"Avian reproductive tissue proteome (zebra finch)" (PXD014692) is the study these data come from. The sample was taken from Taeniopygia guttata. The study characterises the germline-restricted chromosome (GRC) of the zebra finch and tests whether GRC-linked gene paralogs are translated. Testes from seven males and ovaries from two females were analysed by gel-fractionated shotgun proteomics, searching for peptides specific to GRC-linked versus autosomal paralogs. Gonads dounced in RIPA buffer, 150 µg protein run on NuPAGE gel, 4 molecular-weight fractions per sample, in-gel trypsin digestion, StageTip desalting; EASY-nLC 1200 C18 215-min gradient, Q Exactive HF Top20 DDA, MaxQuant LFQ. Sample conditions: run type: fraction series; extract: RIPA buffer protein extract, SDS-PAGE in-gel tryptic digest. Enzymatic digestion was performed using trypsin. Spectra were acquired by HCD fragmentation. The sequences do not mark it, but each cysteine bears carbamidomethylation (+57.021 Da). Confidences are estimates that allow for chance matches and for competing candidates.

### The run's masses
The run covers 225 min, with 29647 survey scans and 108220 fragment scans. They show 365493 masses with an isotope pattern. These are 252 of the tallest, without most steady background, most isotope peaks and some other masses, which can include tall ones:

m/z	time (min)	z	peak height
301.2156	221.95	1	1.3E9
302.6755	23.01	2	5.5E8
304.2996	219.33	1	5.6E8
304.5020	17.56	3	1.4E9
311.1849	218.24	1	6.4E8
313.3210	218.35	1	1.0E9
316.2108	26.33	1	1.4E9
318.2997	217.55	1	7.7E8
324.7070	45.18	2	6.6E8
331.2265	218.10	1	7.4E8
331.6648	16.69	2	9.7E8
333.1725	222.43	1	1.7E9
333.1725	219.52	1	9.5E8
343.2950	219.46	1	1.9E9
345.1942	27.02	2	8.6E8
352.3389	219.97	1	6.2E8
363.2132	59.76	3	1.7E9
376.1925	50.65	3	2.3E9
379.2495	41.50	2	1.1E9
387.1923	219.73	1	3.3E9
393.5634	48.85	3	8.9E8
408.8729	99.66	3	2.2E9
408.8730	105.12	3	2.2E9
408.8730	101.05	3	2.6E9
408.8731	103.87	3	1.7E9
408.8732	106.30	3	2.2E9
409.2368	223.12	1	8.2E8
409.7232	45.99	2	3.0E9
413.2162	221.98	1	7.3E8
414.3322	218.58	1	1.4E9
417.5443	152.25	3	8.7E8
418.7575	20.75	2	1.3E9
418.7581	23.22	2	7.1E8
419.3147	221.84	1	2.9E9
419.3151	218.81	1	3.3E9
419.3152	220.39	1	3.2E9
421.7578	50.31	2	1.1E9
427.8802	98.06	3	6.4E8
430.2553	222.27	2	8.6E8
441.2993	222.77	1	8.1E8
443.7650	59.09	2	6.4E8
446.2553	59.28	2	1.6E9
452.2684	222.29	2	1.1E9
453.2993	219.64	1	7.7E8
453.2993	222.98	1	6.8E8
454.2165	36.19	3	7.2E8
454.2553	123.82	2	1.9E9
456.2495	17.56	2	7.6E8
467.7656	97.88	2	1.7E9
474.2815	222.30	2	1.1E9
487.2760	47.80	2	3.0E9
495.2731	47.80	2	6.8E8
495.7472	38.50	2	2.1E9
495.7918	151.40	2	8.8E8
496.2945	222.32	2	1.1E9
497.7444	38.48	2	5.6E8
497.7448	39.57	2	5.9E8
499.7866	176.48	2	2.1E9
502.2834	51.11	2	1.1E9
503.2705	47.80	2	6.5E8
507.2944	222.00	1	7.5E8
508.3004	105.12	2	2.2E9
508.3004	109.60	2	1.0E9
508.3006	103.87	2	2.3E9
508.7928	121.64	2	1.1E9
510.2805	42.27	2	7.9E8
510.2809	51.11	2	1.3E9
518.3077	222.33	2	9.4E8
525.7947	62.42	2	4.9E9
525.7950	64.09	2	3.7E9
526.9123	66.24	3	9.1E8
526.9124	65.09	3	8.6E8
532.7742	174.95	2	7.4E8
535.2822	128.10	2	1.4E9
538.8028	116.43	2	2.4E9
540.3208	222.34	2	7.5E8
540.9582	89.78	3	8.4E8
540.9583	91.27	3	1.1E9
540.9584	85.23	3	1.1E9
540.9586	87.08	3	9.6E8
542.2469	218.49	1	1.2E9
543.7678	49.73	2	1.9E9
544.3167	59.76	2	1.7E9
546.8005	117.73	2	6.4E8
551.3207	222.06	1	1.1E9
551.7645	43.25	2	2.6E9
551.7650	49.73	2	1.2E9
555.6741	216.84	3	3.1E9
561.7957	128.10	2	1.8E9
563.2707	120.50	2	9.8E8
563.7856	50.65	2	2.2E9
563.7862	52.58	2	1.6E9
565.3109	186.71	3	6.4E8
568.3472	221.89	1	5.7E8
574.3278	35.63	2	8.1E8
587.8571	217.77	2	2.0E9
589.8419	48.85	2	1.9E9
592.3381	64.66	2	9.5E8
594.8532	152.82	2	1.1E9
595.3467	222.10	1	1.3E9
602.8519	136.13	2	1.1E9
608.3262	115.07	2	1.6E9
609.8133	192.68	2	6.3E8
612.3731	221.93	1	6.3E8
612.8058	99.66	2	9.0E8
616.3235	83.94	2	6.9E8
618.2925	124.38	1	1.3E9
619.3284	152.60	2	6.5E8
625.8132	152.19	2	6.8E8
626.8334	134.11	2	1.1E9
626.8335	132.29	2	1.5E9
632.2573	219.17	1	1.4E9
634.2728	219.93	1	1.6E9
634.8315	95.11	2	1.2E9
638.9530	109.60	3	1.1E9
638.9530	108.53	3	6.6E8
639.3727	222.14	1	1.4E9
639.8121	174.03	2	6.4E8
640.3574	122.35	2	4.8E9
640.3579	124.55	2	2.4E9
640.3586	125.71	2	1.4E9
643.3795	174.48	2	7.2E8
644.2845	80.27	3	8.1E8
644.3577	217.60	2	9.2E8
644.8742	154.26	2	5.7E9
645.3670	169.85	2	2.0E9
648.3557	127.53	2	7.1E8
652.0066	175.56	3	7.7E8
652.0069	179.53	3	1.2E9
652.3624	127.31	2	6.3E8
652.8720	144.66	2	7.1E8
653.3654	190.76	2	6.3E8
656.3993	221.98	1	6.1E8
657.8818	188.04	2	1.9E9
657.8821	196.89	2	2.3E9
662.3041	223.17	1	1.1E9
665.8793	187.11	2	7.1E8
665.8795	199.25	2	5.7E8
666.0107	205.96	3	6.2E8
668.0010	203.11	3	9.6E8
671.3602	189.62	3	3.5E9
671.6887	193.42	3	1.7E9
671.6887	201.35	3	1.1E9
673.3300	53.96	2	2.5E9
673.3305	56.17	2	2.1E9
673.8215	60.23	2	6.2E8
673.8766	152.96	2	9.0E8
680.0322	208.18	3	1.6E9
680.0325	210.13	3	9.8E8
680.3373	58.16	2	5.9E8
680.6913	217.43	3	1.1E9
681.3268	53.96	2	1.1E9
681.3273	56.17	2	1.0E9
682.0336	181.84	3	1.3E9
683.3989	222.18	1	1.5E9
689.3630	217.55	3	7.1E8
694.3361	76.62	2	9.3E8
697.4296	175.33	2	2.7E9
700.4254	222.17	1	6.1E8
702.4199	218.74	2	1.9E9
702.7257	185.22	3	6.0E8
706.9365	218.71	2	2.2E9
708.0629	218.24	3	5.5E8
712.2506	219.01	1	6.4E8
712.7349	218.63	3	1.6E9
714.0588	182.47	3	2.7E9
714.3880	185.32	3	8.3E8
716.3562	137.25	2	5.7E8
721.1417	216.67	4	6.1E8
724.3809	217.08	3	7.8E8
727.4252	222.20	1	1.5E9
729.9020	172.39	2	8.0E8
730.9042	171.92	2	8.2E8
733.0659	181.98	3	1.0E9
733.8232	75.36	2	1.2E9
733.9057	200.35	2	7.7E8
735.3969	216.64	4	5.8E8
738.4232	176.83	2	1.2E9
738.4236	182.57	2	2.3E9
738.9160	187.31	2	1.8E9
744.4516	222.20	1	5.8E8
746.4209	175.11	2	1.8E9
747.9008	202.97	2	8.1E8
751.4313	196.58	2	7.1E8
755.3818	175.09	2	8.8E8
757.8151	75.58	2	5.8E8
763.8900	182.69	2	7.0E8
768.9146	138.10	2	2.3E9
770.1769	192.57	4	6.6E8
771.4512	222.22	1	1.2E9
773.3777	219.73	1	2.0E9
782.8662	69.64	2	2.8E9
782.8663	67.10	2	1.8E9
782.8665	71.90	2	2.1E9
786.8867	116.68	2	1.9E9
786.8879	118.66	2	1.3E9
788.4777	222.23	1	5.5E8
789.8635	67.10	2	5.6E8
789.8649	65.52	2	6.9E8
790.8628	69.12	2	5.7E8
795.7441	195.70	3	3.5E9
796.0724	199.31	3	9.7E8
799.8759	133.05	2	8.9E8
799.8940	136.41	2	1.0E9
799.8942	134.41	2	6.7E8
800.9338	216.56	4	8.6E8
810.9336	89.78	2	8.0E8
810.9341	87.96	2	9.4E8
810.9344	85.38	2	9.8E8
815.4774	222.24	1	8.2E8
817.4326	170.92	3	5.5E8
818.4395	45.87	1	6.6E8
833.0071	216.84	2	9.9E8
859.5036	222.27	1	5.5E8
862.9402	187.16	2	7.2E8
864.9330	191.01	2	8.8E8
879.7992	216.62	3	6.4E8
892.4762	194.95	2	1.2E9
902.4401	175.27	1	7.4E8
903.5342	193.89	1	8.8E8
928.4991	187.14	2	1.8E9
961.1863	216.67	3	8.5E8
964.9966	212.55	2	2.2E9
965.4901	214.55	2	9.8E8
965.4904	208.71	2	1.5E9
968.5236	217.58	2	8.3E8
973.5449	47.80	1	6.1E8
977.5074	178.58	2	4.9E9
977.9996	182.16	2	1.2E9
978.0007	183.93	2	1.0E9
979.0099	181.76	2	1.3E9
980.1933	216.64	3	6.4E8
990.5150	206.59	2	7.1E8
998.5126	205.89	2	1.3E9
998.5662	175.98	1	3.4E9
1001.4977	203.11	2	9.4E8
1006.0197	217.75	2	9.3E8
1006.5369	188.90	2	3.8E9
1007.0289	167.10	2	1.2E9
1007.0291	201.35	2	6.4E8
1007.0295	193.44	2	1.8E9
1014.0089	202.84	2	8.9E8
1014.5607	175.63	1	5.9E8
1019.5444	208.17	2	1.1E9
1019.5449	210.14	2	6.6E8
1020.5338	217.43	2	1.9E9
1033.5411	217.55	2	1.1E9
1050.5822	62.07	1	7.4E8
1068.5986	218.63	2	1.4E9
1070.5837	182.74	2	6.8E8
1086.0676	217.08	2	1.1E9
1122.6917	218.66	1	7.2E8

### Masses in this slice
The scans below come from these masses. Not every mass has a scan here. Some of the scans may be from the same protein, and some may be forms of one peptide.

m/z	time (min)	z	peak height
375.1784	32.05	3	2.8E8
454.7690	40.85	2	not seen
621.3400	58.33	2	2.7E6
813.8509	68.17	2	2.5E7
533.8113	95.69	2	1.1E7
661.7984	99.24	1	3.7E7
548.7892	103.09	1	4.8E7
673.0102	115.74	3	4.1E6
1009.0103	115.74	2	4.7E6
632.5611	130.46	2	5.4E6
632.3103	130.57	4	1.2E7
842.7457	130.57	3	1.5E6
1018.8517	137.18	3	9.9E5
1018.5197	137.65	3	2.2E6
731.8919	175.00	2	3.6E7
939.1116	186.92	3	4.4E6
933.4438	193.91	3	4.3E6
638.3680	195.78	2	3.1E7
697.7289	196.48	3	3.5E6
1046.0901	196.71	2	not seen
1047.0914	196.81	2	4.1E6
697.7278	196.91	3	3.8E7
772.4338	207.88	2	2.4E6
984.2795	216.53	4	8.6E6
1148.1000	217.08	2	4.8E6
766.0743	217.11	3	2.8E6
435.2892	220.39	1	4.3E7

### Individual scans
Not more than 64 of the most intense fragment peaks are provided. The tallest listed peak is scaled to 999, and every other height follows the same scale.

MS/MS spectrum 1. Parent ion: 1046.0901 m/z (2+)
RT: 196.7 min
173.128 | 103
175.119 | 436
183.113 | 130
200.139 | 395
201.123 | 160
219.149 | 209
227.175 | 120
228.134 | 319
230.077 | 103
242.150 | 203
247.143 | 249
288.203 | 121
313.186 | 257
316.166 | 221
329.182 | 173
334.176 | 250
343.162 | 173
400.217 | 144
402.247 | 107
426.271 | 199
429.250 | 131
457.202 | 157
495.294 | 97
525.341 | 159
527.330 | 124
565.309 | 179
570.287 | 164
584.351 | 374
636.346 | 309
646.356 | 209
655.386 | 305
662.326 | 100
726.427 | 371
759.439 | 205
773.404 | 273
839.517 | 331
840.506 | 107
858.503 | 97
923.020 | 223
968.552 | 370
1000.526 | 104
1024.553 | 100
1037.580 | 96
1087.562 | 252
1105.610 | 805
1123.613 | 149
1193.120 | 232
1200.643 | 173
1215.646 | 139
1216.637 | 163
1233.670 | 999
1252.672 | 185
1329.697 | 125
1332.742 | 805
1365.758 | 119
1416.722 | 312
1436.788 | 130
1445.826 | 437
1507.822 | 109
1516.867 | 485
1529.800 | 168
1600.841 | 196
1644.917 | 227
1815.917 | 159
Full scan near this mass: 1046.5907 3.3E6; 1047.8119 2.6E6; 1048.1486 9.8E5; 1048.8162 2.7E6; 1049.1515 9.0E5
Peaks accounted for:
173.128,internal-SL-CO
175.119,y1
183.113,internal-SL-H2O
200.139,internal-VQ-CO
201.123,internal-SL
219.149,a2
228.134,internal-VQ
242.150,internal-LQ
247.143,b2
288.203,y2
313.186,internal-LQA
316.166,b3-H2O
329.182,internal-SLQ
334.176,b3
400.217,internal-SLQA
426.271,internal-LQAL
429.250,b4-H2O
527.330,y5
584.351,y6
646.356,b6
655.386,y7
726.427,y8
759.439,b7
839.517,y9
840.506,b8-H2O
858.503,b8
923.020,y18^2
968.552,y10
1037.580,precursor-NH3^2
1105.610,y11
1216.637,y12-NH3
1233.670,y12
1252.672,b11
1332.742,y13
1365.758,b12
1436.788,b13
1445.826,y14
1507.822,b14
1516.867,y15
1644.917,y16
Likeliest peptide: FVSLQALVQHELAAGPAALR - 0.99
Protein: Ceramide-1-phosphate transfer protein (CPTP, A0A674HJC9)

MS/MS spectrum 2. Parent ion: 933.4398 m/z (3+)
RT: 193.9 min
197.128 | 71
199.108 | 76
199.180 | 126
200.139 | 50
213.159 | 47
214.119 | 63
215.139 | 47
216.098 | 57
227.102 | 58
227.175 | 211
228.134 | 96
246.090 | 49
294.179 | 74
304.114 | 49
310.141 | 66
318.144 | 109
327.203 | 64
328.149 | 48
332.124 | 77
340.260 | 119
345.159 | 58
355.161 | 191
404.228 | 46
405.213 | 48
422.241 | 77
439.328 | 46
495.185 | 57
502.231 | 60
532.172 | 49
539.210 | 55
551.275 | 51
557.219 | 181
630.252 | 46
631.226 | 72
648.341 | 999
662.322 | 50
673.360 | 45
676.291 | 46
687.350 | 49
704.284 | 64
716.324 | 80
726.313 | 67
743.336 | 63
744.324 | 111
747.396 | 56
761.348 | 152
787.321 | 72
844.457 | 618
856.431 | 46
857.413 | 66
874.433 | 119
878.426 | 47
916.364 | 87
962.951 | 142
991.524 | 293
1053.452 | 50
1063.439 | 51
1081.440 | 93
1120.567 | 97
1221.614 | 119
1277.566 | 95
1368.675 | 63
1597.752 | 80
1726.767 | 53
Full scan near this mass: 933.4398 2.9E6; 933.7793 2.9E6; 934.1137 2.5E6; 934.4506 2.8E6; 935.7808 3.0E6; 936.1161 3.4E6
Peaks accounted for:
197.128,internal-PV
199.108,internal-PT
199.180,internal-LI-CO
213.159,internal-VL
214.119,internal-NV
227.102,internal-PE
227.175,internal-LI
246.090,internal-MN
294.179,y2
304.114,b3
310.141,internal-PTE-H2O
327.203,internal-NVL
328.149,internal-PTE
345.159,internal-MNV
355.161,internal-PEQ
404.228,y3-H2O
405.213,y3-NH3
422.241,y3
502.231,internal-PEQF
532.172,b5-NH3
551.275,y4
557.219,internal-PTEGGD
630.252,b6-H2O
648.341,y5
743.336,b7-H2O
744.324,b7-NH3
747.396,y6
761.348,b7
844.457,y7
856.431,b8-H2O
857.413,b8-NH3
874.433,b8
962.951,y17^2
991.524,y8
1120.567,y9
1221.614,y10
1368.675,y11
1597.752,y14
Likeliest peptide: SSEMNVLIPTEGGDFTEFPVPEQFK - 0.90
Protein: Adenylyl cyclase-associated protein (CAP1, A0A674GS76)

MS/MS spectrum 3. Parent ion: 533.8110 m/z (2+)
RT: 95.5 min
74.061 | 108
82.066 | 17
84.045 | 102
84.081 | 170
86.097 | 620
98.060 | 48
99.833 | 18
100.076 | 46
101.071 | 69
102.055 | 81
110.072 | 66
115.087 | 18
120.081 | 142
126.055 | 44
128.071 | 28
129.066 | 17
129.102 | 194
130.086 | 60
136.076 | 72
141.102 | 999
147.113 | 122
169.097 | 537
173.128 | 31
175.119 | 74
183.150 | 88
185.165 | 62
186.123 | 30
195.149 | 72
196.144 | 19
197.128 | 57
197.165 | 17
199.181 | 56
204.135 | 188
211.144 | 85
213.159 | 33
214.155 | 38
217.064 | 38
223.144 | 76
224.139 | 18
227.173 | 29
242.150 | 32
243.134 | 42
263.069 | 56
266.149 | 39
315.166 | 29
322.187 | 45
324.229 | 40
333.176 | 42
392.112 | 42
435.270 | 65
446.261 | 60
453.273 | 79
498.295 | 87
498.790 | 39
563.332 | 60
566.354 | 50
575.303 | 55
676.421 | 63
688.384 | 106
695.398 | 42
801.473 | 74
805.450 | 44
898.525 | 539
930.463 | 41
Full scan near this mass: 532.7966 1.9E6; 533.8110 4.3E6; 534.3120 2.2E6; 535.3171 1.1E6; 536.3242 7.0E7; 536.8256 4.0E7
Peaks accounted for:
84.045,imm E-H2O
84.081,imm K-NH3
86.097,imm L/I
102.055,imm E
129.102,y1-H2O
130.086,y1-NH3
141.102,a2
147.113,y1
169.097,b2
183.150,internal-PL-CO
186.123,y2-H2O
199.181,internal-LL-CO
204.135,y2
211.144,internal-PL
227.173,internal-LL
243.134,internal-LE
266.149,b3
315.166,y3-H2O
324.229,internal-PLL
333.176,y3
446.261,y4
453.273,internal-PLLE
498.295,y9^2
566.354,internal-PLLEL
575.303,y5
688.384,y6
695.398,internal-PLLELE
801.473,y7
898.525,y8
Likeliest peptide: APPLLELEGK - 0.99
Protein: Adenylyl cyclase-associated protein (CAP1, A0A674GS76)

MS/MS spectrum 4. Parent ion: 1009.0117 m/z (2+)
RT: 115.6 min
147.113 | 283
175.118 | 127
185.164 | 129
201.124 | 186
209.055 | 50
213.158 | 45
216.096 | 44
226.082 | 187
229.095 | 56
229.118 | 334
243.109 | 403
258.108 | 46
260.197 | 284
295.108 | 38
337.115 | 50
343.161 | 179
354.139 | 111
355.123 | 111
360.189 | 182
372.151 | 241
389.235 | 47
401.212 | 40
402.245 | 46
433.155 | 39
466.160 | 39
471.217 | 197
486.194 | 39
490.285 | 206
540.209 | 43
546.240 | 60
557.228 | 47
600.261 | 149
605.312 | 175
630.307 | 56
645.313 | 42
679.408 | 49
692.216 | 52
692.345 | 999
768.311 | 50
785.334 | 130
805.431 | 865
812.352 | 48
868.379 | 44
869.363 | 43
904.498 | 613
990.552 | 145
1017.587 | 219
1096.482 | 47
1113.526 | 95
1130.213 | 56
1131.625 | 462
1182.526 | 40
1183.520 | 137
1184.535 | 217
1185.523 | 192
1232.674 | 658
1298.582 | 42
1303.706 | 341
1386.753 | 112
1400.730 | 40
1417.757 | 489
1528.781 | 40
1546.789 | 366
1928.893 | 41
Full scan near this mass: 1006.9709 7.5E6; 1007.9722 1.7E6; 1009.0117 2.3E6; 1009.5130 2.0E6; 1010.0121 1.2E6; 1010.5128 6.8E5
Peaks accounted for:
147.113,y1
185.164,internal-LV-CO
201.124,a2
213.158,internal-LV
216.096,internal-TN
229.118,b2
243.109,internal-NQ
258.108,internal-QE
260.197,y2
343.161,b3
354.139,internal-ENQ-H2O
372.151,internal-ENQ
389.235,y3
433.155,internal-SDTE
471.217,b4
486.194,internal-NQEN
490.285,y4
600.261,b5
605.312,y5
692.345,y6
768.311,b7-NH3
785.334,b7
805.431,y7
868.379,b8-H2O
869.363,b8-NH3
904.498,y8
1017.587,y9
1096.482,b10-NH3
1113.526,b10
1131.625,y10
1232.674,y11
1303.706,y12
1400.730,y13-NH3
1417.757,y13
1528.781,y14-H2O
1546.789,y14
Likeliest peptide: VENQENATNLVISDTELK - 0.99
Protein: Adenylyl cyclase-associated protein (CAP1, A0A674GS76)

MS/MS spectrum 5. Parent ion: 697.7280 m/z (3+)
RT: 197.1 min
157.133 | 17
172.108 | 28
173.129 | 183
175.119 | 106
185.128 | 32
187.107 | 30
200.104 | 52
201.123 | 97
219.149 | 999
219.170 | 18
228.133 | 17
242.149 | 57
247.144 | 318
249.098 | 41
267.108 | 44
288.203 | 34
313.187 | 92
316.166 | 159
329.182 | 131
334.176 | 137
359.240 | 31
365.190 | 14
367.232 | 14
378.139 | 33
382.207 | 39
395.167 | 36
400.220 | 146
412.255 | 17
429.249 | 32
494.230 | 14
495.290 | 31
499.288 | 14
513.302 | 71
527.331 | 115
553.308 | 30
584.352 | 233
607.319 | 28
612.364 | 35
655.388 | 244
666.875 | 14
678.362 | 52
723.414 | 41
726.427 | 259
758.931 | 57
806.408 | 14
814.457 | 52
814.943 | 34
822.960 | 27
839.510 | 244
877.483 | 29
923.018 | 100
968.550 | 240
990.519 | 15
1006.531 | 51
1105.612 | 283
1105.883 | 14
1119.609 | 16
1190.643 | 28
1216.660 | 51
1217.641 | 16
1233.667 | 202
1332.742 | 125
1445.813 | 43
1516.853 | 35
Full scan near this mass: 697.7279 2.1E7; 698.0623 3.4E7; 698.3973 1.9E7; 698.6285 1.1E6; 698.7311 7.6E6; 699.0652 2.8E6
Same neutral mass as scan 1, in a different charge state and at about the same time. Recurring here: scan 1's y9, y10, y11, y12, y13, y14, y15 and y18^2.
Peaks accounted for:
157.133,internal-AL-CO
172.108,internal-QA-CO
173.129,internal-SL-CO
175.119,y1
185.128,internal-AL
187.107,internal-VS
200.104,internal-QA
201.123,internal-SL
219.149,a2
228.133,internal-VQ
242.149,internal-LQ
247.144,b2
249.098,internal-HE-H2O
267.108,internal-HE
288.203,y2
313.187,internal-LQA
316.166,b3-H2O
329.182,internal-SLQ
334.176,b3
359.240,y3
395.167,internal-QHE
400.220,internal-SLQA
412.255,internal-QALV
429.249,b4-H2O
527.331,y5
553.308,y11^2
584.352,y6
655.388,y7
666.875,y13^2
723.414,y14^2
726.427,y8
758.931,y15^2
814.457,y16-NH3^2
822.960,y16^2
839.510,y9
923.018,y18^2
968.550,y10
1105.612,y11
1233.667,y12
1332.742,y13
1445.813,y14
1516.853,y15
Likeliest peptide: FVSLQALVQHELAAGPAALR - 0.99
Protein: Ceramide-1-phosphate transfer protein (CPTP, A0A674HJC9)

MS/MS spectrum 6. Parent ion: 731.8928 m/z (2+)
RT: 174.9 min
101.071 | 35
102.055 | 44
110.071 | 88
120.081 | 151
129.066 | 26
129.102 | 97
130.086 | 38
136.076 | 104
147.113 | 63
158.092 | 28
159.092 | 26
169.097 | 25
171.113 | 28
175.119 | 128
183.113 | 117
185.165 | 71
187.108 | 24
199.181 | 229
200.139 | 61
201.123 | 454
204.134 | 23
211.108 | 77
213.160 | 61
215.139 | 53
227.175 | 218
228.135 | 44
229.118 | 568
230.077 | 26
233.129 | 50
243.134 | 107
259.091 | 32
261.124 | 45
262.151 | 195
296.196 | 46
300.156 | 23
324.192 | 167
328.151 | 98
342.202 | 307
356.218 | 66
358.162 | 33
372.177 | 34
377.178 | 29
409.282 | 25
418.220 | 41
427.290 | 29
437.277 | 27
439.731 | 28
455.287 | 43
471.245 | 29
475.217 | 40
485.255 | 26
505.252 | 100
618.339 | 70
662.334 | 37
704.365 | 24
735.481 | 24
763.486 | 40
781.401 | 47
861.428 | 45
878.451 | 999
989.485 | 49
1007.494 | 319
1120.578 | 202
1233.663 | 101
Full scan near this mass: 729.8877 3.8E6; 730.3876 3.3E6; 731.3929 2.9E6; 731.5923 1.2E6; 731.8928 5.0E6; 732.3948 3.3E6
Peaks accounted for:
102.055,a1
136.076,imm Y
158.092,y1-NH3
159.092,imm W
175.119,y1
185.165,internal-VL-CO
199.181,internal-LL-CO
201.123,a2
211.108,b2-H2O
213.160,internal-VL
215.139,internal-LE-CO
227.175,internal-LL
229.118,b2
233.129,internal-PY-CO
243.134,internal-LE
261.124,internal-PY
324.192,b3-H2O
342.202,b3
356.218,internal-LLE
418.220,y3
427.290,a4
437.277,b4-H2O
439.731,y7^2
455.287,b4
505.252,y4
618.339,y5
781.401,y6
861.428,y7-NH3
878.451,y7
989.485,y8-H2O
1007.494,y8
1120.578,y9
1233.663,y10
Likeliest peptide: EVLLEPYLSGWR as its M+1 isotope - 0.99
Protein: Ceramide-1-phosphate transfer protein (CPTP, A0A674HJC9)

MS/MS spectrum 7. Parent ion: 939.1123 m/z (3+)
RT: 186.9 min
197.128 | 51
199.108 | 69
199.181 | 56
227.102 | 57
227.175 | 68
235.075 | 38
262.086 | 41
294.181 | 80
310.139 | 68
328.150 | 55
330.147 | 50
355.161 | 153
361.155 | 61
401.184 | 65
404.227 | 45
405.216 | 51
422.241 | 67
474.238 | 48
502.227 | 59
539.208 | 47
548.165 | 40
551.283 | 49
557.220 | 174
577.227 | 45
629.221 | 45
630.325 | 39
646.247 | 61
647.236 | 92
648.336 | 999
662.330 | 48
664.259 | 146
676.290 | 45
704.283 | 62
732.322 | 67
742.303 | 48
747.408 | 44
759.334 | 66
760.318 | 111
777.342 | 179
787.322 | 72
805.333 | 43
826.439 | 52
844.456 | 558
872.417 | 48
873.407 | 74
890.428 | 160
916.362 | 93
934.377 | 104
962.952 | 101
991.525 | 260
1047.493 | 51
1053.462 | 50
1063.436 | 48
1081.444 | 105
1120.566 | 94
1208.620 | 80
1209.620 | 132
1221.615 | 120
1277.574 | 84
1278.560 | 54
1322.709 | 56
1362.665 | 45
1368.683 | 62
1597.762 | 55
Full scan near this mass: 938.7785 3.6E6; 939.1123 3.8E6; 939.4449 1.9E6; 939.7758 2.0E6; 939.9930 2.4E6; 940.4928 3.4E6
Peaks accounted for:
197.128,internal-PV
199.108,internal-PT
199.181,internal-LI-CO
227.102,internal-PE
227.175,internal-LI
262.086,internal-M[+15.9949]N
294.181,y2
310.139,internal-PTE-H2O
328.150,internal-PTE
355.161,internal-PEQ
361.155,internal-M[+15.9949]NV
404.227,y3-H2O
405.216,y3-NH3
422.241,y3
474.238,internal-M[+15.9949]NVL
502.227,internal-PEQF
548.165,b5-NH3
551.283,y4
557.220,internal-PTEGGD
630.325,y5-H2O
646.247,b6-H2O
647.236,b6-NH3
648.336,y5
664.259,b6
747.408,y6
759.334,b7-H2O
760.318,b7-NH3
777.342,b7
826.439,y7-H2O
844.456,y7
872.417,b8-H2O
873.407,b8-NH3
890.428,b8
962.952,y17^2
991.525,y8
1120.566,y9
1221.615,y10
1368.683,y11
1597.762,y14
Likeliest peptide: SSEM[+15.9949]NVLIPTEGGDFTEFPVPEQFK as its M+1 isotope - 0.99
Protein: Adenylyl cyclase-associated protein (CAP1, A0A674GS76)

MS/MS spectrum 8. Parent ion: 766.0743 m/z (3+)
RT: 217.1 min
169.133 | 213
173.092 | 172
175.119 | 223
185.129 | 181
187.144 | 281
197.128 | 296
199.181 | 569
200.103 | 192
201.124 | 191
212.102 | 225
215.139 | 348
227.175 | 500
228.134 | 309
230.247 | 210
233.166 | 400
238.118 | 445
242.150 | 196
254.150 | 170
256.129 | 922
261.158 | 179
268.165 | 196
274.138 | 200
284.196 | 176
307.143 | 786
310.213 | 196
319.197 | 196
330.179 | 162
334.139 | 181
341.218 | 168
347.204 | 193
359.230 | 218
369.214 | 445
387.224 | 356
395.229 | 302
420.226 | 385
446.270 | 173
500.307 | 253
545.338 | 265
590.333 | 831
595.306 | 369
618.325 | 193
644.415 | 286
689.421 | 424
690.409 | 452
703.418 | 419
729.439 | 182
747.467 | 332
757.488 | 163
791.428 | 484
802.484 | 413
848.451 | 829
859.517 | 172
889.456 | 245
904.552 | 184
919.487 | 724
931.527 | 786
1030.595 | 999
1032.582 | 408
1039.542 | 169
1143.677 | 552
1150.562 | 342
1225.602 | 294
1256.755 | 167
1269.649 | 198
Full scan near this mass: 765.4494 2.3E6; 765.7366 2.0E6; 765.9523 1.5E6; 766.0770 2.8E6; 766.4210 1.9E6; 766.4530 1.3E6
Peaks accounted for:
228.134,b3
395.229,y3
590.333,a6
595.306,y5
618.325,b6
791.428,y7
848.451,y8
919.487,y9
1032.582,y10
1150.562,b11
Likeliest peptide: GVAQYVQAFDALLAGPVAEFTK as its M+1 isotope - 0.90
Protein: Adenylyl cyclase-associated protein (CAP1, A0A674GS76)

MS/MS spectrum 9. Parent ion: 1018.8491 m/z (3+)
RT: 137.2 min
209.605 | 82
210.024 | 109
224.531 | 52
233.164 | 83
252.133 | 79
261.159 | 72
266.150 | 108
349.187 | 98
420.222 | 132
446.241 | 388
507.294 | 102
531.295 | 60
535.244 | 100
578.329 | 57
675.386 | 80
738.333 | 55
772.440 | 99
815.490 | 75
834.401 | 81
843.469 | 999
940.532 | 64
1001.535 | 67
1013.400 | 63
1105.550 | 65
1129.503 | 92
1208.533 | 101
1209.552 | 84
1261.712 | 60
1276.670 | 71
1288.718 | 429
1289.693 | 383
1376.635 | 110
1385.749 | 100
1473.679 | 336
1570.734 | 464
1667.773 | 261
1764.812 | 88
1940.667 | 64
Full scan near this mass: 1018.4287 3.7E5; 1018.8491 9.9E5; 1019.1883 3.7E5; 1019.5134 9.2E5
Peaks accounted for:
252.133,internal-PPG
266.150,b3
349.187,internal-PPPG
420.222,y4
446.241,internal-PPPPG
507.294,internal-PPAGLA
531.295,b6
535.244,y5
772.440,b9
834.401,y17^2
843.469,b10
940.532,b11
1105.550,y23^2
1208.533,y12
1288.718,b15
1376.635,y14
1385.749,b16
1473.679,y15
1570.734,y16
1667.773,y17
1764.812,y18
Likeliest peptide: APPAPPAGLAPPPPGPPPPPAPVSSSTDDSASR as its M+2 isotope - 0.90
Protein: Adenylyl cyclase-associated protein (CAP1, A0A674GS76)

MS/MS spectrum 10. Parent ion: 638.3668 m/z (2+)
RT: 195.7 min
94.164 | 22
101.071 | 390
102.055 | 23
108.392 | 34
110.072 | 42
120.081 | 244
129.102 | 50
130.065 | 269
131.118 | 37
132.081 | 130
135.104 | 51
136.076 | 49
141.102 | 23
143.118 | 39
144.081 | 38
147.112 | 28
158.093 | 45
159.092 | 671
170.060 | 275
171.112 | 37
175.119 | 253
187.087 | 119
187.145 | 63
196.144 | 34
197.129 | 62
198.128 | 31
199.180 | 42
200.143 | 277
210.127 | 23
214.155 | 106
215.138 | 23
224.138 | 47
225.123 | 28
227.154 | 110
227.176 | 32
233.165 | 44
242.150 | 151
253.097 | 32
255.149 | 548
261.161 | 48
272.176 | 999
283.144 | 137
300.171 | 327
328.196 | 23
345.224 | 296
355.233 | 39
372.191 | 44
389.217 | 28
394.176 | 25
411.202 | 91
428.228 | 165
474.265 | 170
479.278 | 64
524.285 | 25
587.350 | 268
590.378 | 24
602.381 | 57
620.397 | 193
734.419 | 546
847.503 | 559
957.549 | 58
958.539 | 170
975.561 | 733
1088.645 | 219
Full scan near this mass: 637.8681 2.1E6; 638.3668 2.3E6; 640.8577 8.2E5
Peaks accounted for:
101.071,imm Q
102.055,imm E
120.081,imm F
143.118,internal-GL-CO
158.093,y1-NH3
159.092,imm W
171.112,internal-GL
175.119,y1
214.155,internal-LQ-CO
233.165,internal-LF-CO
242.150,internal-LQ
261.161,internal-LF
272.176,a2
300.171,b2
328.196,y3-NH3
345.224,y3
355.233,internal-LQL
389.217,internal-QLF
411.202,b3-NH3
428.228,b3
474.265,y4
479.278,y8-H2O^2
524.285,b4-NH3
587.350,y5
734.419,y6
847.503,y7
957.549,y8-H2O
958.539,y8-NH3
975.561,y8
1088.645,y9
Likeliest peptide: WLQLFLEGLR as its M+1 isotope - 0.99
Protein: Ceramide-1-phosphate transfer protein (CPTP, A0A674HJC9)

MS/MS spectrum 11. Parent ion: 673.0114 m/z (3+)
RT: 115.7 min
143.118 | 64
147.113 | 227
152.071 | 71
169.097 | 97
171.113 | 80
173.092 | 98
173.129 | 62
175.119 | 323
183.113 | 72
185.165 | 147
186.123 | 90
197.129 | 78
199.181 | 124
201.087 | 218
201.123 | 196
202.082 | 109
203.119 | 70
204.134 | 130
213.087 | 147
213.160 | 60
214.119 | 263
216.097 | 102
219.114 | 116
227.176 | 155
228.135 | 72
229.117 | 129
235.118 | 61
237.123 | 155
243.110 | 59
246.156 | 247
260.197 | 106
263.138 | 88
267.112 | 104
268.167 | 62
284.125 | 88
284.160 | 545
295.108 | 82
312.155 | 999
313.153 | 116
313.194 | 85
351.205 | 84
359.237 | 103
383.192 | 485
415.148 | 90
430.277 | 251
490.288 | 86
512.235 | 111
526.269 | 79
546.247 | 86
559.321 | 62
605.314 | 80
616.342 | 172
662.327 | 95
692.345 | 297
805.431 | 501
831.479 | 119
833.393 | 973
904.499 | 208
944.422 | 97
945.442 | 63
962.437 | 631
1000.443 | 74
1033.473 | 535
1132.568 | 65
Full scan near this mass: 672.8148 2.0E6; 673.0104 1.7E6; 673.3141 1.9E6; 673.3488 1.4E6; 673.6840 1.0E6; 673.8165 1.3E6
Same neutral mass as scan 4, at another charge and at about the same time. Shared peaks include scan 4's b2, y1, y2, y4, y5, y6, y7 and y8.
Peaks accounted for:
147.113,y1
201.123,a2
229.117,b2
260.197,y2
490.288,y4
605.314,y5
692.345,y6
805.431,y7
904.499,y8
Likeliest peptide: VENQENATNLVISDTELK - 0.99
Protein: Adenylyl cyclase-associated protein (CAP1, A0A674GS76)

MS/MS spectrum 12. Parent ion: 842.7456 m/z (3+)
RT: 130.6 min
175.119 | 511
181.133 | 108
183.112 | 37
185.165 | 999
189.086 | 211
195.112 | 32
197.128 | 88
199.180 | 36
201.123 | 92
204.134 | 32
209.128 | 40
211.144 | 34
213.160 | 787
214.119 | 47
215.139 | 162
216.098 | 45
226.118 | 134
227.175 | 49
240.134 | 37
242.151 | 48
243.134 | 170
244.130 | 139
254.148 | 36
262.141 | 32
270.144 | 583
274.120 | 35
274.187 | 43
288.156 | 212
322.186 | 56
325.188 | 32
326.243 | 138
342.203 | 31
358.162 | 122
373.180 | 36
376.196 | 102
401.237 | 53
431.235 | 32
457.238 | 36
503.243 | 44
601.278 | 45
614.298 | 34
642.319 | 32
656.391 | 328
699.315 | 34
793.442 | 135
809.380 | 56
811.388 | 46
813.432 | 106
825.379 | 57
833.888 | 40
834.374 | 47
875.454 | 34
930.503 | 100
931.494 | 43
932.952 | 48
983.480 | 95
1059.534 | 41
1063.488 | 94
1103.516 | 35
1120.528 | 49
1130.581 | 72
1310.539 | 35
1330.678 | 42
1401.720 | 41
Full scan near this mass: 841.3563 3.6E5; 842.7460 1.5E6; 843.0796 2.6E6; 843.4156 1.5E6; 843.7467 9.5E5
Peaks accounted for:
175.119,y1
189.086,b2
270.144,b3-H2O
274.187,y2
288.156,b3
401.237,b4
457.238,y7-NH3^2
656.391,y5
793.442,y6
875.454,y15^2
930.503,y7
932.952,y16^2
983.480,y17^2
1059.534,y8
1063.488,y18^2
1130.581,y9
1330.678,y11
1401.720,y12
Likeliest peptide: TSVLCTDAYNASLAEHHPWVVR - 0.99
Protein: Ceramide-1-phosphate transfer protein (CPTP, A0A674HJC9)

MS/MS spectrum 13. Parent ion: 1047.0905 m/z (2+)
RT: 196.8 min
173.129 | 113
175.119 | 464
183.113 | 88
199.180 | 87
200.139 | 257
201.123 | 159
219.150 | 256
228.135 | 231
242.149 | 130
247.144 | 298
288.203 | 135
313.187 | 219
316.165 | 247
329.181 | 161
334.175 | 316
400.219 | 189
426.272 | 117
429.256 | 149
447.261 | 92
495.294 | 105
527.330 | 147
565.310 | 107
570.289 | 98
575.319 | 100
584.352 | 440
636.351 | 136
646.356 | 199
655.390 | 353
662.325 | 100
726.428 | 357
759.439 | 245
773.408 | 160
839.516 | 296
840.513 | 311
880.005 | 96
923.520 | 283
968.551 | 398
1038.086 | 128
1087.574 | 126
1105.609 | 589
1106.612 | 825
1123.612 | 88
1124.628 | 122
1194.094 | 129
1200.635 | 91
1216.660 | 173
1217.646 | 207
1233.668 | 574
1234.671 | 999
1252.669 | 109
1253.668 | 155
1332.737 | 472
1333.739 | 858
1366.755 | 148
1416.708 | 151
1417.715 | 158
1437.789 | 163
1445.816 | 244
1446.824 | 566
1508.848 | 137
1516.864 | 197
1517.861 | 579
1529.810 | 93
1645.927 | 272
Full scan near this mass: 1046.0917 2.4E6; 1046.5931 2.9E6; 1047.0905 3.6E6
Peaks accounted for:
173.129,internal-SL-CO
175.119,y1
183.113,internal-SL-H2O
200.139,internal-VQ-CO
201.123,internal-SL
219.150,a2
228.135,internal-VQ
242.149,internal-LQ
247.144,b2
288.203,y2
313.187,internal-LQA
316.165,b3-H2O
329.181,internal-SLQ
334.175,b3
400.219,internal-SLQA
426.272,internal-LQAL
447.261,b4
527.330,y5
575.319,b5
584.352,y6
646.356,b6
655.390,y7
726.428,y8
759.439,b7
839.516,y9
840.513,y9 isotope
968.551,y10
1105.609,y11
1106.612,y11 isotope
1233.668,y12
1234.671,y12 isotope
1252.669,b11
1253.668,b11 isotope
1332.737,y13
1333.739,y13 isotope
1445.816,y14
1446.824,y14 isotope
1516.864,y15
1517.861,y15 isotope
Likeliest peptide: FVSLQALVQHELAAGPAALR as its M+2 isotope - 0.95
Protein: Ceramide-1-phosphate transfer protein (CPTP, A0A674HJC9)

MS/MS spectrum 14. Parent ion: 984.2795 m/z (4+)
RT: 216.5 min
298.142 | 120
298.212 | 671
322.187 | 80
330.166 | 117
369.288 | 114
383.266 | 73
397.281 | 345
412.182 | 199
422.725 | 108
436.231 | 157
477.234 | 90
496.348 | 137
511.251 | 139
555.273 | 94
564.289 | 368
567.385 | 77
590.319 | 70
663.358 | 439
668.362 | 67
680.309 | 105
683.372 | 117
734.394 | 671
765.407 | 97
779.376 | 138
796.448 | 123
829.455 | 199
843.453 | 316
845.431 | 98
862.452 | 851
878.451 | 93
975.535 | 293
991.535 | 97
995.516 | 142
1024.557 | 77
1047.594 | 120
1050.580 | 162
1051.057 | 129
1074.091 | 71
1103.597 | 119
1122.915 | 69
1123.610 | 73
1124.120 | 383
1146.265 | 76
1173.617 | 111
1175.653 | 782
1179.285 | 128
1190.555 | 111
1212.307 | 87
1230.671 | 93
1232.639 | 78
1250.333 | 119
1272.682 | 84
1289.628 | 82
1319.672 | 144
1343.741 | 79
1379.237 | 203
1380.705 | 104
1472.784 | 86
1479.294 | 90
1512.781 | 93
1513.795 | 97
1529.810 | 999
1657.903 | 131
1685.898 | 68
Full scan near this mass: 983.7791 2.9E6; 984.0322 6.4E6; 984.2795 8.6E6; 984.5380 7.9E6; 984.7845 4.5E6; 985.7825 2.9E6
Peaks accounted for:
298.142,internal-PAE
298.212,b3
322.187,y2
330.166,internal-SEL
369.288,a4
383.266,internal-LVVA
397.281,b4
412.182,internal-PAEN
436.231,y3
477.234,internal-FSEL
496.348,b5
511.251,internal-PAENV
555.273,internal-PISEQ
564.289,y4
567.385,b6
663.358,y5
668.362,internal-PISEQI
734.394,y6
765.407,y13^2
829.455,y14^2
843.453,b16^2
845.431,y7-NH3
862.452,y7
975.535,y8
1047.594,b10
1050.580,y18^2
1103.597,y9
1123.610,b31^3
1124.120,y19^2
1146.265,y30^3
1175.653,b11
1179.285,y31^3
1212.307,y32^3
1230.671,y21^2
1232.639,y10
1319.672,y11
1343.741,b13
1379.237,y24^2
1472.784,b14
1479.294,b27^2
1512.781,y13-NH3
1513.795,y13-NH3 isotope
1529.810,y13
1657.903,y14
1685.898,b16
Likeliest peptide: ALLVVASQHQQPAENVFSELLKPISEQIQAVQNFR as its M+2 isotope - 0.99
Protein: Adenylyl cyclase-associated protein (CAP1, A0A674GS76)

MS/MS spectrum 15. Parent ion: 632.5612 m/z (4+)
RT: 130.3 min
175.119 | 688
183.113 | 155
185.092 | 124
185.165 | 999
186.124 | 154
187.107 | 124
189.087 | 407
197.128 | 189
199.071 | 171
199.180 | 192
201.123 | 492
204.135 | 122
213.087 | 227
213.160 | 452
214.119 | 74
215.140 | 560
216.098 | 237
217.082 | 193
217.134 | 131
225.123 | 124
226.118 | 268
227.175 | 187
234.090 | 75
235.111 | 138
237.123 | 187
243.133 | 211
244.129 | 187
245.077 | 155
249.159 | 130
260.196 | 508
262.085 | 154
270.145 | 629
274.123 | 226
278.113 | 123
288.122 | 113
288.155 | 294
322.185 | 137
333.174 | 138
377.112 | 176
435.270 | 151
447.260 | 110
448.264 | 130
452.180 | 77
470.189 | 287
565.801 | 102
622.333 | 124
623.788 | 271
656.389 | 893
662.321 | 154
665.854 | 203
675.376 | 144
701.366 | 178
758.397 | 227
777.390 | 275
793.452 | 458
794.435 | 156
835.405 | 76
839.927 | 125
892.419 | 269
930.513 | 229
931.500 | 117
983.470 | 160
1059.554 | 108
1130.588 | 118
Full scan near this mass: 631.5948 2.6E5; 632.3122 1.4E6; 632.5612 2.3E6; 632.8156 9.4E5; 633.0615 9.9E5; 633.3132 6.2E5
Peaks accounted for:
175.119,y1
189.087,b2
270.145,b3-H2O
288.155,b3
377.112,internal-CTD
565.801,y9^2
622.333,y10^2
656.389,y5
662.321,b6
665.854,y11^2
701.366,y12^2
758.397,y13^2
793.452,y6
839.927,y14^2
930.513,y7
983.470,y17^2
1059.554,y8
1130.588,y9
Likeliest peptide: TSVLCTDAYNASLAEHHPWVVR as its M+1 isotope - 0.99
Protein: Ceramide-1-phosphate transfer protein (CPTP, A0A674HJC9)

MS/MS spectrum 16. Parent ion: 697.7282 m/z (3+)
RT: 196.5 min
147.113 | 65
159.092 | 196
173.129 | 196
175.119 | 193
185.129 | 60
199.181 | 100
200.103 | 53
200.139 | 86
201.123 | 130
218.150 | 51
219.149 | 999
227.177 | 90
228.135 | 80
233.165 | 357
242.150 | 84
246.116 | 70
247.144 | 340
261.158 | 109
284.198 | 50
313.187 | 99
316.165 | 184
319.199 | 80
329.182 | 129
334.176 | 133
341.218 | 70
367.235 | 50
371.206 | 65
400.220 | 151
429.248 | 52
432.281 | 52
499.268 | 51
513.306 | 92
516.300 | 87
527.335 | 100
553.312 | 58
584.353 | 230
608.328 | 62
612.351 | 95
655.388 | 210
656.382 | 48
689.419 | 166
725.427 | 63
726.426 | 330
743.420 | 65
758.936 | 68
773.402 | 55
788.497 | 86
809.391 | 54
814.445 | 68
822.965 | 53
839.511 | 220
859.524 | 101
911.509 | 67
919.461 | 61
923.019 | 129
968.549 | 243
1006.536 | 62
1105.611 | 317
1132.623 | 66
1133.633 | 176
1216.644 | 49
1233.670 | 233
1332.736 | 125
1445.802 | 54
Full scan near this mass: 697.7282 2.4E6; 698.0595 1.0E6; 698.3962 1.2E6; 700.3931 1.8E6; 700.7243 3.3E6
The same precursor as scan 5. Recurring here: scan 5's y10, y11, y11^2, y12, y13, y15^2, y16^2 and y18^2.
Peaks accounted for:
173.129,internal-SL-CO
175.119,y1
185.129,internal-AL
200.103,internal-QA
200.139,internal-VQ-CO
201.123,internal-SL
219.149,a2
228.135,internal-VQ
242.150,internal-LQ
247.144,b2
284.198,internal-ALV
313.187,internal-LQA
316.165,b3-H2O
329.182,internal-SLQ
334.176,b3
341.218,internal-LVQ
400.220,internal-SLQA
429.248,b4-H2O
527.335,y5
553.312,y11^2
584.353,y6
608.328,y12-H2O^2
655.388,y7
726.426,y8
758.936,y15^2
814.445,y16-NH3^2
822.965,y16^2
839.511,y9
923.019,y18^2
968.549,y10
1105.611,y11
1216.644,y12-NH3
1233.670,y12
1332.736,y13
Likeliest peptide: FVSLQALVQHELAAGPAALR - 0.99
Protein: Ceramide-1-phosphate transfer protein (CPTP, A0A674HJC9)

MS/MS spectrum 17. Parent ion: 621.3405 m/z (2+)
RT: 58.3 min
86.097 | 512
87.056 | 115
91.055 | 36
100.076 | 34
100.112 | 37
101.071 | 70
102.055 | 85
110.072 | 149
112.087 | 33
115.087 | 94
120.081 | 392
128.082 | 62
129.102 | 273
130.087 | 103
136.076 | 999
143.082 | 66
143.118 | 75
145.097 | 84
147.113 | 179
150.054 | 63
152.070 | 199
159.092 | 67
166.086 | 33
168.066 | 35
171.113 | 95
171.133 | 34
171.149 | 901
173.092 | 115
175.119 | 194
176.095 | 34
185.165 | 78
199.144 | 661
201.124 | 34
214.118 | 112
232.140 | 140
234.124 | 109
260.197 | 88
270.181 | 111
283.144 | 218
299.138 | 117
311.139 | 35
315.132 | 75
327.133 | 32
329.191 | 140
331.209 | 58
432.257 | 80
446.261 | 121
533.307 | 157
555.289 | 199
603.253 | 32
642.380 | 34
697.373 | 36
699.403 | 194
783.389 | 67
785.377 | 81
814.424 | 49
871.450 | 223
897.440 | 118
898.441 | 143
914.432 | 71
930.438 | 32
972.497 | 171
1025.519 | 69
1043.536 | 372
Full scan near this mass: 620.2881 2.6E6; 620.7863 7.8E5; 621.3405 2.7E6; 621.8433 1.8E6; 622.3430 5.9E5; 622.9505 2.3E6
Peaks accounted for:
86.097,imm L/I
102.055,imm E
129.102,y1-H2O
130.087,y1-NH3
143.118,internal-VA-CO
145.097,internal-AT-CO
147.113,y1
171.113,internal-VA
171.149,a2
173.092,internal-AT
199.144,b2
260.197,y2
270.181,b3
327.133,internal-GDGP
446.261,y4
642.380,y6
699.403,y7
814.424,y8
871.450,y9
972.497,y10
1025.519,y11-H2O
1043.536,y11
Likeliest peptide: VVATGDGPVGELK - 0.99
Protein: Beta-glucuronidase (GUSB, H0Z4F3)

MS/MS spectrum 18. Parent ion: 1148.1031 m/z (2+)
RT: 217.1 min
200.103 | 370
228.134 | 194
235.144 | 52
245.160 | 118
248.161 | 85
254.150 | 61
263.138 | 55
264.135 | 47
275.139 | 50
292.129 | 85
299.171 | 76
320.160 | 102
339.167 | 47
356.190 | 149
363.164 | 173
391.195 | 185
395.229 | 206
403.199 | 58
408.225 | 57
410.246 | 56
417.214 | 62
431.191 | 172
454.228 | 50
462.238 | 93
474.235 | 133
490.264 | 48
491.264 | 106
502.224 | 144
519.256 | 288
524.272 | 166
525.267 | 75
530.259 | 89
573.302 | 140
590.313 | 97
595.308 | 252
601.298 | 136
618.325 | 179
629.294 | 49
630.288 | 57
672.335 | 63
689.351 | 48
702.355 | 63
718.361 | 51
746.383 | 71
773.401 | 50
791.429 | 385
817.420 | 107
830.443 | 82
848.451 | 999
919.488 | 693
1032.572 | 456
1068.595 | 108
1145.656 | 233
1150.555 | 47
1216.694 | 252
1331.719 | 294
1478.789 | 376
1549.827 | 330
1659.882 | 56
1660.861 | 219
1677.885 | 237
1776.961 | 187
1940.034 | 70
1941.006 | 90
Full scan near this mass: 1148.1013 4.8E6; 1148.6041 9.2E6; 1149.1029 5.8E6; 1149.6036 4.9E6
Peaks accounted for:
200.103,internal-AQ
228.134,b3
235.144,internal-YV-CO
248.161,y2
254.150,internal-GPV
263.138,internal-YV
264.135,internal-QY-CO
292.129,internal-QY
299.171,internal-VAQ
339.167,b4-NH3
356.190,b4
363.164,internal-AQY
391.195,internal-QYV
395.229,y3
462.238,internal-VAQY
491.264,a5
502.224,b5-NH3
519.256,b5
524.272,y4
595.308,y5
601.298,b6-NH3
618.325,b6
746.383,b7
791.429,y7
817.420,b8
830.443,y8-H2O
848.451,y8
919.488,y9
1032.572,y10
1145.656,y11
1150.555,b11
1216.694,y12
1331.719,y13
1478.789,y14
1549.827,y15
1659.882,y16-H2O
1660.861,y16-NH3
1677.885,y16
1776.961,y17
Likeliest peptide: GVAQYVQAFDALLAGPVAEFTK - 0.99
Protein: Adenylyl cyclase-associated protein (CAP1, A0A674GS76)

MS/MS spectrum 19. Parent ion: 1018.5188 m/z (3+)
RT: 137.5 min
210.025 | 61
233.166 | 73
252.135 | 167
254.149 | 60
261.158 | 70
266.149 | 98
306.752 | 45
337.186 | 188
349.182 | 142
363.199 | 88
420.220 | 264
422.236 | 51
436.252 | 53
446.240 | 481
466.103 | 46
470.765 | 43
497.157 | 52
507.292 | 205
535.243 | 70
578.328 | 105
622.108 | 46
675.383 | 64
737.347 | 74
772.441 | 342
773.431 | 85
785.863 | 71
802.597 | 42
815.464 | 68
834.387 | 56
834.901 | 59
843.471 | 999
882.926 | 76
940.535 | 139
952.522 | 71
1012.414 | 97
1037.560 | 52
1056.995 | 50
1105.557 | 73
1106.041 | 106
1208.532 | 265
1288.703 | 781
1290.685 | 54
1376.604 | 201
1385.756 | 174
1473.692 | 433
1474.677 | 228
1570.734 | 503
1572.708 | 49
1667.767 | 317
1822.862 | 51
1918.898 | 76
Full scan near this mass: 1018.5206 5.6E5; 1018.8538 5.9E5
Peaks accounted for:
252.135,internal-PPG
266.149,b3
337.186,b4
363.199,internal-PPAP
420.220,y4
436.252,internal-PPAGL
446.240,internal-PPPPG
507.292,internal-PPAGLA
535.243,y5
737.347,y15^2
772.441,b9
785.863,y16^2
834.387,y17^2
843.471,b10
882.926,y18^2
940.535,b11
1012.414,y10
1037.560,b12
1056.995,y22^2
1105.557,y23^2
1208.532,y12
1288.703,b15
1376.604,y14
1385.756,b16
1473.692,y15
1570.734,y16
1667.767,y17
1918.898,y20
Likeliest peptide: APPAPPAGLAPPPPGPPPPPAPVSSSTDDSASR as its M+1 isotope - 0.85; or PAPAPPAGLAPPPPGPPPPPAPVSSSTDDSASR as its M+1 isotope - 0.15
The order of two neighbouring residues is in doubt.
Protein: Adenylyl cyclase-associated protein (CAP1, A0A674GS76)

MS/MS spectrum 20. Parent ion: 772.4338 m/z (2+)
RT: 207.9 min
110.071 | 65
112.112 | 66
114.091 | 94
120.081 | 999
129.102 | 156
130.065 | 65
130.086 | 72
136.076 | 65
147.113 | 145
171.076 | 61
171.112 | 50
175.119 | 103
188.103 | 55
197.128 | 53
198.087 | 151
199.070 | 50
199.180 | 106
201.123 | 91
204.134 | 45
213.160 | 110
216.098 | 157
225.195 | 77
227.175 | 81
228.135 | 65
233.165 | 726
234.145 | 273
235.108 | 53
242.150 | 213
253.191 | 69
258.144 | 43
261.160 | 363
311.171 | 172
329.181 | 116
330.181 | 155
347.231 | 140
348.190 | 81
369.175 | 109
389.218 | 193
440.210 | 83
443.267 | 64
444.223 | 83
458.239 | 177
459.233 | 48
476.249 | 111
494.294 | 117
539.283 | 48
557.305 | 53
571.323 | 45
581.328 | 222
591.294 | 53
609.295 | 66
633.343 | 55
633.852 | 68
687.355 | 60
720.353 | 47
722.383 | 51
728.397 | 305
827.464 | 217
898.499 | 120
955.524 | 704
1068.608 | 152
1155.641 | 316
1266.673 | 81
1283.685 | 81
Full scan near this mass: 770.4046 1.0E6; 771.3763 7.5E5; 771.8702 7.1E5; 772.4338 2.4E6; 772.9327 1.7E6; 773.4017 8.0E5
Peaks accounted for:
120.081,imm F
129.102,y1-H2O
130.086,y1-NH3
147.113,y1
171.112,internal-LG
188.103,internal-QS-CO
198.087,internal-QS-H2O
201.123,internal-SL
216.098,internal-QS
228.135,internal-GAV
233.165,a2
234.145,y2
235.108,internal-FS
242.150,internal-LQ
258.144,internal-SLG
261.160,b2
311.171,internal-LQS-H2O
329.181,internal-LQS
330.181,internal-SFI-H2O
347.231,y3
348.190,internal-SFI
389.218,b3
458.239,b4-H2O
476.249,b4
494.294,y4
571.323,b5-H2O
581.328,y5
633.343,y12-H2O^2
728.397,y6
827.464,y7
898.499,y8
955.524,y9
1068.608,y10
1155.641,y11
1266.673,y12-NH3
Likeliest peptide: FLQSLGAVFSFISK - 0.99
Protein: Ceramide-1-phosphate transfer protein (CPTP, A0A674HJC9)

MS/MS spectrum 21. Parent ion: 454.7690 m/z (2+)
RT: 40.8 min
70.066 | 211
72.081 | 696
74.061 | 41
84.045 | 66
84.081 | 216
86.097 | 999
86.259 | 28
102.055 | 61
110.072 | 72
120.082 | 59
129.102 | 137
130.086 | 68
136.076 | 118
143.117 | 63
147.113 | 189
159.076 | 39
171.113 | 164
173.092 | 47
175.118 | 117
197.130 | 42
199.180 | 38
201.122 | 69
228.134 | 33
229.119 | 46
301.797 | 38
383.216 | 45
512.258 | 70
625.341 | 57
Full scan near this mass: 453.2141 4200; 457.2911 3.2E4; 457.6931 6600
Peaks accounted for:
72.081,imm V
84.045,imm E-H2O
86.097,imm L/I
102.055,imm E
110.072,imm H
143.117,a2
171.113,b2
175.118,y1
383.216,y3
512.258,y4
625.341,y5
Likeliest peptide: VALLEAHR - 0.80
Protein: Ceramide-1-phosphate transfer protein (CPTP, A0A674HJC9), if the peptide is right

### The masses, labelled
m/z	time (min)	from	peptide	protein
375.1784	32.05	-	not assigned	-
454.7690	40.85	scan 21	VALLEAHR (uncertain)	CPTP, if the peptide is right
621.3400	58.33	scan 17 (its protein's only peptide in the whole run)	VVATGDGPVGELK	GUSB (rests on one peptide)
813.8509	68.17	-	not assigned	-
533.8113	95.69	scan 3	APPLLELEGK	CAP1
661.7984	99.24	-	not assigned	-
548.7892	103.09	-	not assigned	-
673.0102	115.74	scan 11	VENQENATNLVISDTELK	CAP1
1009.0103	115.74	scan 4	VENQENATNLVISDTELK	CAP1
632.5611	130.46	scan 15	TSVLCTDAYNASLAEHHPWVVR as its M+1 isotope	CPTP
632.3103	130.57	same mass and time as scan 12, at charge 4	TSVLCTDAYNASLAEHHPWVVR	CPTP
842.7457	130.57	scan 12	TSVLCTDAYNASLAEHHPWVVR	CPTP
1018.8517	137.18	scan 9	APPAPPAGLAPPPPGPPPPPAPVSSSTDDSASR as its M+2 isotope	CAP1
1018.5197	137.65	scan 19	APPAPPAGLAPPPPGPPPPPAPVSSSTDDSASR as its M+1 isotope	CAP1
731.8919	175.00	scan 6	EVLLEPYLSGWR as its M+1 isotope	CPTP
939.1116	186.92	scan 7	SSEM[+15.9949]NVLIPTEGGDFTEFPVPEQFK as its M+1 isotope	CAP1
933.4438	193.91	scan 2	SSEMNVLIPTEGGDFTEFPVPEQFK	CAP1
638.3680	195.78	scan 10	WLQLFLEGLR as its M+1 isotope	CPTP
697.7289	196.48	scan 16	FVSLQALVQHELAAGPAALR	CPTP
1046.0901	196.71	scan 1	FVSLQALVQHELAAGPAALR	CPTP
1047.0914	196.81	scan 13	FVSLQALVQHELAAGPAALR as its M+2 isotope	CPTP
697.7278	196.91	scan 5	FVSLQALVQHELAAGPAALR	CPTP
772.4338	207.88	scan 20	FLQSLGAVFSFISK	CPTP
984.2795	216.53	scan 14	ALLVVASQHQQPAENVFSELLKPISEQIQAVQNFR as its M+2 isotope	CAP1
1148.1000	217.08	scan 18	GVAQYVQAFDALLAGPVAEFTK	CAP1
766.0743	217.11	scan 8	GVAQYVQAFDALLAGPVAEFTK as its M+1 isotope	CAP1
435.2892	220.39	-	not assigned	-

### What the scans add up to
- Scans 1, 5, 6, 10, 12, 13, 15, 16 and 20: 5 peptides of Ceramide-1-phosphate transfer protein (CPTP, A0A674HJC9). These scans cover residues 27-38, 43-56, 74-93, 112-121 and 127-148 of its 207 residues. Scan 21 may belong here too.
- Scans 2, 3, 4, 7, 8, 9, 11, 14, 18 and 19: 6 peptides of Adenylyl cyclase-associated protein (CAP1, A0A674GS76). These scans cover residues 32-53, 78-112, 213-245, 306-315, 319-336 and 422-446 of its 463 residues.